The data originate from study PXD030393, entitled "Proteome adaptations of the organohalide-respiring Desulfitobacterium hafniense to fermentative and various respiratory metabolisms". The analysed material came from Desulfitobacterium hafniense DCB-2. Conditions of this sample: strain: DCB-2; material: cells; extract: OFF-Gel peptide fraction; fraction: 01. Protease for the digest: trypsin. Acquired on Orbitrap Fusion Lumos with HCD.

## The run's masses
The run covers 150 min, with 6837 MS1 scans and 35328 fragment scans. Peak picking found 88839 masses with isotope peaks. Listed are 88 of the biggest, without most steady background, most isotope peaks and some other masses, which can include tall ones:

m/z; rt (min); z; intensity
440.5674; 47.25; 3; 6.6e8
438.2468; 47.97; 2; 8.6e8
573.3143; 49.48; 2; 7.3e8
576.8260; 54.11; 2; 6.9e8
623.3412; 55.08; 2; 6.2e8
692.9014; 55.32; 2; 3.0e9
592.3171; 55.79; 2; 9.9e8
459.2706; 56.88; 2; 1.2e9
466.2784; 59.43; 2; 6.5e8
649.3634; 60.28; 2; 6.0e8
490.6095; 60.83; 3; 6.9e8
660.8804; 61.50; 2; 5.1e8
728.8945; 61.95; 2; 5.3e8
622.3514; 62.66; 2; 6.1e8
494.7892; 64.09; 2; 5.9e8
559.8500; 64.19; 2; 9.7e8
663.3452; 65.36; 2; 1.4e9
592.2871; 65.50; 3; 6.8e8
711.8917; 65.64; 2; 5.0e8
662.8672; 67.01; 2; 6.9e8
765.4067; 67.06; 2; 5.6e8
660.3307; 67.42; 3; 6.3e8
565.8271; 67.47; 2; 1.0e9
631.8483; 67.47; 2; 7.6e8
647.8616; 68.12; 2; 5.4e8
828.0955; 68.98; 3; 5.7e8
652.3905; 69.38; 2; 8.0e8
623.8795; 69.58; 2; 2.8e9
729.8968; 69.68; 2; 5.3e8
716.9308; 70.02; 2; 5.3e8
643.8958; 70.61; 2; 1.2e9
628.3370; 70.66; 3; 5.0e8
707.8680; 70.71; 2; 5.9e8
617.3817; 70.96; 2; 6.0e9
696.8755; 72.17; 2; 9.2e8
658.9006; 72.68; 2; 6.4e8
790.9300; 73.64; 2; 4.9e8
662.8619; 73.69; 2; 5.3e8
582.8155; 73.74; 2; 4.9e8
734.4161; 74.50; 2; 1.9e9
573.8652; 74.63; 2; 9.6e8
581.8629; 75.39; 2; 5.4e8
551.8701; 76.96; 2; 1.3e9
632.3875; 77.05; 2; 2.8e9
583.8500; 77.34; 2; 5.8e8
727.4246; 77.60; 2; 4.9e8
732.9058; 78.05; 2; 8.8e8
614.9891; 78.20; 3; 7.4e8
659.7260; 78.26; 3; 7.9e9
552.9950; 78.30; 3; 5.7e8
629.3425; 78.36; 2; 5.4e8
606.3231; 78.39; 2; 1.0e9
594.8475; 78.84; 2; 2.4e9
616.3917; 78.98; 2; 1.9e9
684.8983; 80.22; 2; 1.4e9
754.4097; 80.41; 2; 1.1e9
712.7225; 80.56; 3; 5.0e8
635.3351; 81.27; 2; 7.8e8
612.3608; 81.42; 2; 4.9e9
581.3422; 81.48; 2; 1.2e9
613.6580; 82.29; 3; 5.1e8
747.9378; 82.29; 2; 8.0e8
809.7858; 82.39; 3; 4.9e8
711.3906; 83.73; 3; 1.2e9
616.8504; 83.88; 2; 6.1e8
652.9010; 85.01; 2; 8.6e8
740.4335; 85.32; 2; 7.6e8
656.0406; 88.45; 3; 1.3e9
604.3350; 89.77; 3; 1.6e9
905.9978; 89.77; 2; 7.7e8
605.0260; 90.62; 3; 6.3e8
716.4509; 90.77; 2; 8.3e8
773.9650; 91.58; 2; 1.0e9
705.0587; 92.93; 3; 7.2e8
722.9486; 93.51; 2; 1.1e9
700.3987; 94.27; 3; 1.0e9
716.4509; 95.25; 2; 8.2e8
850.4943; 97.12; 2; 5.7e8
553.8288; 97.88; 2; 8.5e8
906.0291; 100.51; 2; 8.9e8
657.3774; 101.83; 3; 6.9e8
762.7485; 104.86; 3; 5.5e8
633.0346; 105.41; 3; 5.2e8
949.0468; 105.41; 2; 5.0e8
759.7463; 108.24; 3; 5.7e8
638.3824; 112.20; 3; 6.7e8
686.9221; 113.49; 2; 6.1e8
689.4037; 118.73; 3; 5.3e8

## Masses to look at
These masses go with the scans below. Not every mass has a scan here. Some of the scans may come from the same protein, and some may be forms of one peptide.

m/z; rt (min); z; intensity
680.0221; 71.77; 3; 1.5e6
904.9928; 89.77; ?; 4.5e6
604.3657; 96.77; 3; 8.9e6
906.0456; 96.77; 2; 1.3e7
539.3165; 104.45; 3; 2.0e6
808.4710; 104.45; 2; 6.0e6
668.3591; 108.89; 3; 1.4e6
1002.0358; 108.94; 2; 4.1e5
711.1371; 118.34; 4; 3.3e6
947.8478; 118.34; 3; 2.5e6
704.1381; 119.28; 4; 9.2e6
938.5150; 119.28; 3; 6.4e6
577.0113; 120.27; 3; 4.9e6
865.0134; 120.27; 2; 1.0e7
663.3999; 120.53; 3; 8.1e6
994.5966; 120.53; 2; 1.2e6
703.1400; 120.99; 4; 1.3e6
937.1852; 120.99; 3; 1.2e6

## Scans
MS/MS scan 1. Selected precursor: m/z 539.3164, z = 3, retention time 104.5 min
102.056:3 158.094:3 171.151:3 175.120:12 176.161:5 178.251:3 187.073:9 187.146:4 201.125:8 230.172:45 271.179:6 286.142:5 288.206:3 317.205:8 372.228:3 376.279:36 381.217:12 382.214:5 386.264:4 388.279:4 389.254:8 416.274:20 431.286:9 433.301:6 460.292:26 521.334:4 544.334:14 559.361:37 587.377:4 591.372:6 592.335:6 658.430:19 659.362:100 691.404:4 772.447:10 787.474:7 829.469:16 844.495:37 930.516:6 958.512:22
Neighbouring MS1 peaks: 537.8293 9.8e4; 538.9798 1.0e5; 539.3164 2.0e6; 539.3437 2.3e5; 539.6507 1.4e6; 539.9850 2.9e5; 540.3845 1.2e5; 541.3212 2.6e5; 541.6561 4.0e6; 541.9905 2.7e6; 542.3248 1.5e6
Putative IDs:
  [TMT6plex]-SVQDIGEVVATLR | 99%
From: Precorrin-4 C11-methyltransferase (Dhaf_1298, B8G236)
Peak identities: immonium E at 102.06, y1-NH3 at 158.09, y1 at 175.12, internal-GE at 187.07, cleaved tag at 230.17, y2-NH3 at 271.18, internal-DIG at 286.14, y2 at 288.21, b1 at 317.21, y3-NH3 at 372.23, a2 at 388.28, y3 at 389.25, b2 at 416.27, y4 at 460.29, b3 at 544.33, y5 at 559.36, y6 at 658.43, b4 at 659.36, b5 at 772.45, y7 at 787.47, b6 at 829.47, y8 at 844.50, a7 at 930.52, b7 at 958.51

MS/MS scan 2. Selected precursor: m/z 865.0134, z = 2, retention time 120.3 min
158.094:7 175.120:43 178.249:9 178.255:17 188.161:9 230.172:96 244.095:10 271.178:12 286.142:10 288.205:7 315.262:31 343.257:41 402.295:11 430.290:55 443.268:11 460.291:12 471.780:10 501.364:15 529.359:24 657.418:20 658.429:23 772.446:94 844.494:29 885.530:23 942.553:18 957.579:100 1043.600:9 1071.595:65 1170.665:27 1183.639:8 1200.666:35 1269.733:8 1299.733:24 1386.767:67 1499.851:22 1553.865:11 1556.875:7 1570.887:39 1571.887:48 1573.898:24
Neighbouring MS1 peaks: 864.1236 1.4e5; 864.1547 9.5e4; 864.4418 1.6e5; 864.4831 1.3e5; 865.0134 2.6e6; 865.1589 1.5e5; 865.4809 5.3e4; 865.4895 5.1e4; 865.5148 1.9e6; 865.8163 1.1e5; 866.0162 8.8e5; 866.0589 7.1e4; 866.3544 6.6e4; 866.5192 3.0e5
Against scan 1, the neutral mass is about 113.08 Da heavier. The peaks in common include that scan's y1, y2, y4, y6 and y8. Moved by the same mass: scan 1's b1 to 430.29 (b2 here), b2 to 529.36 (b3 here), b3 to 657.42 (b4 here), b4 to 772.45 (b5 here), b5 to 885.53 (b6 here).
Putative IDs:
  [TMT6plex]-LSVQDIGEVVATLR | 99%
From: Precorrin-4 C11-methyltransferase (Dhaf_1298, B8G236)
Peak identities: y1-NH3 at 158.09, y1 at 175.12, cleaved tag at 230.17, internal-QD at 244.10, y2-NH3 at 271.18, internal-DIG at 286.14, y2 at 288.21, a1 at 315.26, b1 at 343.26, a2 at 402.30, b2 at 430.29, y4-NH3 at 443.27, y4 at 460.29, a3 at 501.36, b3 at 529.36, b4 at 657.42, y6 at 658.43, b5 at 772.45, y8 at 844.49, b6 at 885.53, b7 at 942.55, y9 at 957.58, a8 at 1043.60, b8 at 1071.60, b9 at 1170.67, y11-NH3 at 1183.64, y11 at 1200.67, b10 at 1269.73, y12 at 1299.73, y13 at 1386.77

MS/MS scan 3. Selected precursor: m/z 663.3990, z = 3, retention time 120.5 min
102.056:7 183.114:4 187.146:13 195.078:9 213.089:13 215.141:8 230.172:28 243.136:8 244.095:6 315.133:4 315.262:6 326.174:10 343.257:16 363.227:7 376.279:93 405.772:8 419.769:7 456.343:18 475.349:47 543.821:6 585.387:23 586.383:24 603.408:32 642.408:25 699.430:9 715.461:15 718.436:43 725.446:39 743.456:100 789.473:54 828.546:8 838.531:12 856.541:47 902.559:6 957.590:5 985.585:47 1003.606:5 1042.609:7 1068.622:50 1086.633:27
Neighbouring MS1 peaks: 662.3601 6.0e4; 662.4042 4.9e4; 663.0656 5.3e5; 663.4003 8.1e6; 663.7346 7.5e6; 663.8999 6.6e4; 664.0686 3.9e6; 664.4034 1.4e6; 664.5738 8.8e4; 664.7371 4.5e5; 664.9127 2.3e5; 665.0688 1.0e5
Putative IDs:
  [TMT6plex]-ILEGTLETIADQVK[TMT6plex] | 99%
From: Precorrin-4 C11-methyltransferase (Dhaf_1298, B8G236)
Peak identities: immonium E at 102.06, internal-TL-CO at 187.15, internal-TL at 215.14, cleaved tag at 230.17, internal-LE at 243.14, internal-DQ at 244.10, internal-ADQ at 315.13, a1 at 315.26, b1 at 343.26, y1 at 376.28, b2 at 456.34, y2 at 475.35, b3 at 585.39, y3-NH3 at 586.38, y3 at 603.41, b4 at 642.41, a5 at 715.46, y4 at 718.44, b5-H2O at 725.45, b5 at 743.46, y5 at 789.47, a6 at 828.55, b6-H2O at 838.53, b6 at 856.54, y6 at 902.56, a7 at 957.59, b7 at 985.59, y7 at 1003.61, b8-H2O at 1068.62, b8 at 1086.63

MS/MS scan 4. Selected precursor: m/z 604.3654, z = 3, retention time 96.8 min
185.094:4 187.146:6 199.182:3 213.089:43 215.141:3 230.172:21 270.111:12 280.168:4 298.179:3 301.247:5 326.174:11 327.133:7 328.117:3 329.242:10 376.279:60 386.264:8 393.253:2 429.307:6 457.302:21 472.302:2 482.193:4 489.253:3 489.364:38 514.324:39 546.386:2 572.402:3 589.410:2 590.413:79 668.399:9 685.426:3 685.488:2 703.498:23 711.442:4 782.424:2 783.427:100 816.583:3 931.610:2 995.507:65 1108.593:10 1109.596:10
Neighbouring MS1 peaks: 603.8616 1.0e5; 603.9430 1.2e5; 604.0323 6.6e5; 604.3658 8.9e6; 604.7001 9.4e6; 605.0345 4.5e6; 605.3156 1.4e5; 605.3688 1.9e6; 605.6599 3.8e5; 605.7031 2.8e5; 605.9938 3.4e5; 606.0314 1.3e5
Putative IDs:
  [TMT6plex]-VGAGPGDPDLITLK[TMT6plex] | 99%
From: Precorrin-4 C11-methyltransferase (Dhaf_1298, B8G236)
Peak identities: internal-DP-CO at 185.09, internal-IT-CO at 187.15, internal-DP at 213.09, internal-IT at 215.14, cleaved tag at 230.17, internal-PGD at 270.11, a1 at 301.25, internal-PDL at 326.17, internal-GPGD at 327.13, internal-DPD at 328.12, b1 at 329.24, y1 at 376.28, b2 at 386.26, a3 at 429.31, b3 at 457.30, internal-PGDPD at 482.19, y2 at 489.36, b4 at 514.32, y3-H2O at 572.40, y3 at 590.41, b6 at 668.40, y4-H2O at 685.49, y4 at 703.50, b7 at 783.43, y5 at 816.58, y6 at 931.61, b9 at 995.51, b10 at 1108.59, b10 iso1 at 1109.60

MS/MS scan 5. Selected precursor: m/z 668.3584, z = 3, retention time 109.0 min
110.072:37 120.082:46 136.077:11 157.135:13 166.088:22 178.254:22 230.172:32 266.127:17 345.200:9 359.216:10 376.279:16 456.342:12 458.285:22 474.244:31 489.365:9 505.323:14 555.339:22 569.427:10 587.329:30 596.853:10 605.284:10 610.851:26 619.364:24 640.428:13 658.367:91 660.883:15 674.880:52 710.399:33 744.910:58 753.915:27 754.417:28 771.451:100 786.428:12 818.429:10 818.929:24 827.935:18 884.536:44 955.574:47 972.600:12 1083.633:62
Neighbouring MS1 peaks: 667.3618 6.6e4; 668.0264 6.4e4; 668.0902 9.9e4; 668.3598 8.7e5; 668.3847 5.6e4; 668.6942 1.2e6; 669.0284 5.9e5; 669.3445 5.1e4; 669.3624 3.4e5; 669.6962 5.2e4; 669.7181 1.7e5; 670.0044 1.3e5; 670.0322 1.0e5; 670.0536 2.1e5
Putative IDs:
  [TMT6plex]-EDLALLAQHQASM[Oxidation]AIF | 99%
From: Precorrin-4 C11-methyltransferase (Dhaf_1298, B8G236)
Peak identities: immonium H at 110.07, immonium F at 120.08, y1 at 166.09, cleaved tag at 230.17, internal-QH at 266.13, b1 at 359.22, b2 at 474.24, b3 at 587.33, b9^2 at 610.85, b4 at 658.37, b10^2 at 674.88, b11^2 at 710.40, b12-H2O^2 at 744.91, b12^2 at 753.92, b12^2 iso1 at 754.42, b5 at 771.45, b13-H2O^2 at 818.43, b6 at 884.54, b7 at 955.57, b8 at 1083.63

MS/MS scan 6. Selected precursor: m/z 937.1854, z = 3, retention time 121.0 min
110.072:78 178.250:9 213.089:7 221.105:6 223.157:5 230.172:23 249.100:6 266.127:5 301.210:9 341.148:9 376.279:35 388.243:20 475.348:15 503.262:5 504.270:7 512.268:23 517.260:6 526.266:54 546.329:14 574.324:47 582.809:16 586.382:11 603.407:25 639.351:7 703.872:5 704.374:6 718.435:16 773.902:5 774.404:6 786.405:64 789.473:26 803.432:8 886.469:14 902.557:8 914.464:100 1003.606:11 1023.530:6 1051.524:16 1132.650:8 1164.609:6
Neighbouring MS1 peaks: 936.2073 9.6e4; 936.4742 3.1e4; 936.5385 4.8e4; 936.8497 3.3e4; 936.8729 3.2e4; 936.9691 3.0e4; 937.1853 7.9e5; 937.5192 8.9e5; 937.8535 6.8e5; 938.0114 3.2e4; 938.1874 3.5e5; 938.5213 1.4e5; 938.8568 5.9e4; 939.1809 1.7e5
Compared with scan 3, this peptide measures about 821.36 Da heavier. The peaks in common include that scan's y1, y2, y3, y4, y5, y6 and y7. Moved by the same mass: that scan's b1 to 1164.61 (b8 here).
Putative IDs:
  [TMT6plex]-ASWPDQHILEGTLETIADQVK[TMT6plex] | 99%
From: Precorrin-4 C11-methyltransferase (Dhaf_1298, B8G236)
Peak identities: immonium H at 110.07, internal-PD at 213.09, cleaved tag at 230.17, internal-QH at 266.13, b1 at 301.21, internal-PDQ at 341.15, y1 at 376.28, b2 at 388.24, y2 at 475.35, b7-H2O^2 at 517.26, b7^2 at 526.27, a3 at 546.33, b3 at 574.32, b8^2 at 582.81, y3-NH3 at 586.38, y3 at 603.41, b9^2 at 639.35, b10^2 at 703.87, internal-PDQHIL at 704.37, y4 at 718.44, b12-H2O^2 at 773.90, b12-H2O^2 iso1 at 774.40, b5 at 786.41, y5 at 789.47, a6 at 886.47, y6 at 902.56, b6 at 914.46, y7 at 1003.61, a7 at 1023.53, b7 at 1051.52, y8 at 1132.65, b8 at 1164.61

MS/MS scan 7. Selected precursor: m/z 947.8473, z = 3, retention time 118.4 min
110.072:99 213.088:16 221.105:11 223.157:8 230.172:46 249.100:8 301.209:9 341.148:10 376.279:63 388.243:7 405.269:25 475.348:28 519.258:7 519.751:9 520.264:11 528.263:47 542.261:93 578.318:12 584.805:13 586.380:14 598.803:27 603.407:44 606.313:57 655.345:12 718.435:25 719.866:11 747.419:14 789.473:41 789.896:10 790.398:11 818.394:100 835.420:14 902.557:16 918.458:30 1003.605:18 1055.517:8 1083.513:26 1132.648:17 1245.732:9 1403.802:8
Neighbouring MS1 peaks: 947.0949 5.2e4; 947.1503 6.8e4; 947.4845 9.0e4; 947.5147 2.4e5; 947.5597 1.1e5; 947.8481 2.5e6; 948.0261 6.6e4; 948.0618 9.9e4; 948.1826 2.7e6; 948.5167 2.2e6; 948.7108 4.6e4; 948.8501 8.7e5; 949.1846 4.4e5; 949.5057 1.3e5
Against scan 6, this peptide measures about 31.99 Da heavier. The peaks in common include that scan's y1, y2, y3, y4, y5, y6, y7 and y8. Shifted by that mass, divided by the ion's charge: that scan's b3 to 606.31, b5 to 818.39, b7 to 1083.51, b7^2 to 542.26, b8^2 to 598.80.
Putative IDs:
  [TMT6plex]-ASW[Dioxidation]PDQHILEGTLETIADQVK[TMT6plex] | 90%
From: Precorrin-4 C11-methyltransferase (Dhaf_1298, B8G236)
Peak identities: immonium H at 110.07, internal-PD at 213.09, cleaved tag at 230.17, b1 at 301.21, internal-PDQ at 341.15, y1 at 376.28, b2 at 388.24, y2 at 475.35, b7^2 at 542.26, a3 at 578.32, y3-NH3 at 586.38, b8^2 at 598.80, y3 at 603.41, b3 at 606.31, b9^2 at 655.35, y4 at 718.44, b10^2 at 719.87, y5 at 789.47, b12-H2O^2 at 789.90, a5 at 790.40, b5 at 818.39, y6 at 902.56, y7 at 1003.61, a7 at 1055.52, b7 at 1083.51, y8 at 1132.65, y9 at 1245.73, y11 at 1403.80

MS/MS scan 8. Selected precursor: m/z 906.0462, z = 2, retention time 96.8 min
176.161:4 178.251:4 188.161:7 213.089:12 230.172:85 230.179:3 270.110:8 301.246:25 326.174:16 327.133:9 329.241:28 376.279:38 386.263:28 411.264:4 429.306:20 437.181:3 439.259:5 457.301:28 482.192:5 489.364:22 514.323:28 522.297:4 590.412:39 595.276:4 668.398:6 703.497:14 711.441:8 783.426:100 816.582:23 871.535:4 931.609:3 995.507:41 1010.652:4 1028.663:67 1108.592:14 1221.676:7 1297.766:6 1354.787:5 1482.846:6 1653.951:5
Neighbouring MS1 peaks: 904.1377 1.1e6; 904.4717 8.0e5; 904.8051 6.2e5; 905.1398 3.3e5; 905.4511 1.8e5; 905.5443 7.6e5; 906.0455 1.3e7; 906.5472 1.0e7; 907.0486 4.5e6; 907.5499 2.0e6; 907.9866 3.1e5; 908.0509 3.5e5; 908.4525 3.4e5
The same neutral mass as scan 4, at another charge and at about the same time. The peaks in common include that scan's b9, b10, y1, y2, y3, y4, y5 and y6.
Putative IDs:
  [TMT6plex]-VGAGPGDPDLITLK[TMT6plex] | 99%
From: Precorrin-4 C11-methyltransferase (Dhaf_1298, B8G236)
Peak identities: internal-DP at 213.09, cleaved tag at 230.17, internal-PGD at 270.11, a1 at 301.25, internal-PDL at 326.17, internal-GPGD at 327.13, b1 at 329.24, y1 at 376.28, b2 at 386.26, a3 at 429.31, internal-PDLI at 439.26, b3 at 457.30, internal-PGDPD at 482.19, y2 at 489.36, b4 at 514.32, y3 at 590.41, internal-PGDPDL at 595.28, b6 at 668.40, y4 at 703.50, b7 at 783.43, y5 at 816.58, y6 at 931.61, b9 at 995.51, y7-H2O at 1010.65, y7 at 1028.66, b10 at 1108.59, b11 at 1221.68, y10 at 1297.77, y11 at 1354.79, y13 at 1482.85

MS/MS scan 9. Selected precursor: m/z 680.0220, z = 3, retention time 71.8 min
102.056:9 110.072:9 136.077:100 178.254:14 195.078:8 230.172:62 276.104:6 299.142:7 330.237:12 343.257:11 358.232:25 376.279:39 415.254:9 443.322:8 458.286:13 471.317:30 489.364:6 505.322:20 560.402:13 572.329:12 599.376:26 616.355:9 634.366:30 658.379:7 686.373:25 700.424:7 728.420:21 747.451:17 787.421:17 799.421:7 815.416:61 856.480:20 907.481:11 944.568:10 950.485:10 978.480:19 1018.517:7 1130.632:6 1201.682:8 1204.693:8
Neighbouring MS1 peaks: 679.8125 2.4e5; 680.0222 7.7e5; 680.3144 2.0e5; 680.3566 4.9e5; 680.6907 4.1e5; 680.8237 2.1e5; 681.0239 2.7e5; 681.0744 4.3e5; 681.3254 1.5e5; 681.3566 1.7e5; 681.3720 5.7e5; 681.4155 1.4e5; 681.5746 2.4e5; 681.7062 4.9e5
Putative IDs:
  [TMT6plex]-GAIQEQM[Oxidation]QC[Carbamidomethyl]LEEK[TMT6plex] | 99%
From: Precorrin-4 C11-methyltransferase (Dhaf_1298, B8G236)
Peak identities: immonium E at 102.06, cleaved tag at 230.17, a2 at 330.24, b2 at 358.23, y1 at 376.28, a3 at 443.32, b3 at 471.32, y2 at 505.32, b4 at 599.38, y3-H2O at 616.36, y3 at 634.37, a5 at 700.42, b5 at 728.42, y4 at 747.45, b6 at 856.48, y5 at 907.48, y6-NH3 at 1018.52

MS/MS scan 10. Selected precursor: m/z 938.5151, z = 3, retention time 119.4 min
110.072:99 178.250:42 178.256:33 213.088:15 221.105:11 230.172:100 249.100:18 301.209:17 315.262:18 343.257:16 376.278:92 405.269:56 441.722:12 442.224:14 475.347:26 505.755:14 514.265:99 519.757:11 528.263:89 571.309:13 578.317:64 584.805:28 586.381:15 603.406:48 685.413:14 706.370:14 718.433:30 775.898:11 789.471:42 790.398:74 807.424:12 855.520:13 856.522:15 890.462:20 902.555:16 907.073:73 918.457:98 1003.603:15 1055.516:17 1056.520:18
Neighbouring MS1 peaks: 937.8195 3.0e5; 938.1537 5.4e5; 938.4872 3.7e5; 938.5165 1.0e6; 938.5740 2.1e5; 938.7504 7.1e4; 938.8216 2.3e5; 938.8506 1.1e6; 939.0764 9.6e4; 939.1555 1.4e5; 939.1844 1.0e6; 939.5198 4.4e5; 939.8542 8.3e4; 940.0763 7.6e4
Relative to scan 6, the neutral mass is about 3.99 Da heavier. The peaks in common include that scan's b1, y1, y2, y3, y4, y5, y6 and y7. Moved by the same mass, divided by the ion's charge: scan 6's b3 to 578.32, b5 to 790.40, b6 to 918.46, b7 to 1055.52, b7^2 to 528.26.
Putative IDs:
  [TMT6plex]-ASW[Trp->Kynurenin]PDQHILEGTLETIADQVK[TMT6plex] | 85%
  other | 15%
From: Precorrin-4 C11-methyltransferase (Dhaf_1298, B8G236)
Peak identities: immonium H at 110.07, internal-PD at 213.09, cleaved tag at 230.17, b1 at 301.21, y1 at 376.28, y2 at 475.35, b7^2 at 528.26, b3 at 578.32, b8^2 at 584.81, y3-NH3 at 586.38, y3 at 603.41, y4 at 718.43, b12-H2O^2 at 775.90, y5 at 789.47, b5 at 790.40, a6 at 890.46, y6 at 902.56, b6 at 918.46, y7 at 1003.60, b7 at 1055.52, b7 iso1 at 1056.52

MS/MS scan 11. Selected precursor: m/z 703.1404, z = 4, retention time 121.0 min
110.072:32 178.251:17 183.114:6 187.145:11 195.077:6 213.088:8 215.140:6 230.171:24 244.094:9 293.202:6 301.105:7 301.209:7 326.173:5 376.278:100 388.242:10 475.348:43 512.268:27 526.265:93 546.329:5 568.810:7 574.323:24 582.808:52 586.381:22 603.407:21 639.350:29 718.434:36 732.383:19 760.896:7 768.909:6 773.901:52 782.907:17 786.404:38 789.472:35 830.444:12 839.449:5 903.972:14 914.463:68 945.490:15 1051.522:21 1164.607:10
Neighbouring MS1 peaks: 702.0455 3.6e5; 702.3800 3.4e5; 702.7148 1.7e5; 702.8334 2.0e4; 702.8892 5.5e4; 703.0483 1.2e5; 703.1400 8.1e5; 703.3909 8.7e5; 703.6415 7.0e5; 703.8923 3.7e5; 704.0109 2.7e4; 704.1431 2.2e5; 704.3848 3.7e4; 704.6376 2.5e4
The same neutral mass as scan 6, at another charge and at about the same time. The peaks in common include scan 6's b8, b8^2, b9^2, y1, y2, y3, y4 and y5.
Putative IDs:
  [TMT6plex]-ASWPDQHILEGTLETIADQVK[TMT6plex] | 99%
From: Precorrin-4 C11-methyltransferase (Dhaf_1298, B8G236)
Peak identities: immonium H at 110.07, internal-TL-CO at 187.15, internal-PD at 213.09, internal-TL at 215.14, cleaved tag at 230.17, internal-DQ at 244.09, b1 at 301.21, y1 at 376.28, b2 at 388.24, y2 at 475.35, b7^2 at 526.27, a3 at 546.33, b3 at 574.32, b8^2 at 582.81, y3-NH3 at 586.38, y3 at 603.41, b9^2 at 639.35, y4 at 718.43, b11^2 at 732.38, b12-H2O^2 at 773.90, b12^2 at 782.91, b5 at 786.40, y5 at 789.47, b13-H2O^2 at 830.44, b13^2 at 839.45, b14^2 at 903.97, b6 at 914.46, b15-H2O^2 at 945.49, b7 at 1051.52, b8 at 1164.61

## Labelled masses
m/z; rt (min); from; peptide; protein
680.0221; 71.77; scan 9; [TMT6plex]-GAIQEQM[Oxidation]QC[Carbamidomethyl]LEEK[TMT6plex]; Precorrin-4 C11-methyltransferase (B8G236)
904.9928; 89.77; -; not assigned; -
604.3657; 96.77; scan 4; [TMT6plex]-VGAGPGDPDLITLK[TMT6plex]; Precorrin-4 C11-methyltransferase (B8G236)
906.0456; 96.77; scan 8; [TMT6plex]-VGAGPGDPDLITLK[TMT6plex]; Precorrin-4 C11-methyltransferase (B8G236)
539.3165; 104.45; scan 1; [TMT6plex]-SVQDIGEVVATLR; Precorrin-4 C11-methyltransferase (B8G236)
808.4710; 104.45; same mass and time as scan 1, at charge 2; [TMT6plex]-SVQDIGEVVATLR; Precorrin-4 C11-methyltransferase (B8G236)
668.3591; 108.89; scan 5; [TMT6plex]-EDLALLAQHQASM[Oxidation]AIF; Precorrin-4 C11-methyltransferase (B8G236)
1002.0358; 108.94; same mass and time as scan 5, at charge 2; [TMT6plex]-EDLALLAQHQASM[Oxidation]AIF; Precorrin-4 C11-methyltransferase (B8G236)
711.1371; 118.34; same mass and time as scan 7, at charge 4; [TMT6plex]-ASW[Dioxidation]PDQHILEGTLETIADQVK[TMT6plex]; Precorrin-4 C11-methyltransferase (B8G236)
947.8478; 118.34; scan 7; [TMT6plex]-ASW[Dioxidation]PDQHILEGTLETIADQVK[TMT6plex]; Precorrin-4 C11-methyltransferase (B8G236)
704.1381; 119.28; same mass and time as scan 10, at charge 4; [TMT6plex]-ASW[Trp->Kynurenin]PDQHILEGTLETIADQVK[TMT6plex]; Precorrin-4 C11-methyltransferase (B8G236)
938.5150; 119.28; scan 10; [TMT6plex]-ASW[Trp->Kynurenin]PDQHILEGTLETIADQVK[TMT6plex]; Precorrin-4 C11-methyltransferase (B8G236)
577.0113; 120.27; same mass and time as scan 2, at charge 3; [TMT6plex]-LSVQDIGEVVATLR; Precorrin-4 C11-methyltransferase (B8G236)
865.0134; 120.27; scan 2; [TMT6plex]-LSVQDIGEVVATLR; Precorrin-4 C11-methyltransferase (B8G236)
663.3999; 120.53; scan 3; [TMT6plex]-ILEGTLETIADQVK[TMT6plex]; Precorrin-4 C11-methyltransferase (B8G236)
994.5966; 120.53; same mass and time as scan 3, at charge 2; [TMT6plex]-ILEGTLETIADQVK[TMT6plex]; Precorrin-4 C11-methyltransferase (B8G236)
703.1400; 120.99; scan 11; [TMT6plex]-ASWPDQHILEGTLETIADQVK[TMT6plex]; Precorrin-4 C11-methyltransferase (B8G236)
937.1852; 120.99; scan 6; [TMT6plex]-ASWPDQHILEGTLETIADQVK[TMT6plex]; Precorrin-4 C11-methyltransferase (B8G236)

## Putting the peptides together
- Scans 1, 2, 3, 4, 5, 6, 7, 8, 9, 10 and 11: 7 peptides of Precorrin-4 C11-methyltransferase (Dhaf_1298, B8G236). These scans cover residues 15-28, 97-109, 157-186 and 201-221 of its 261 residues.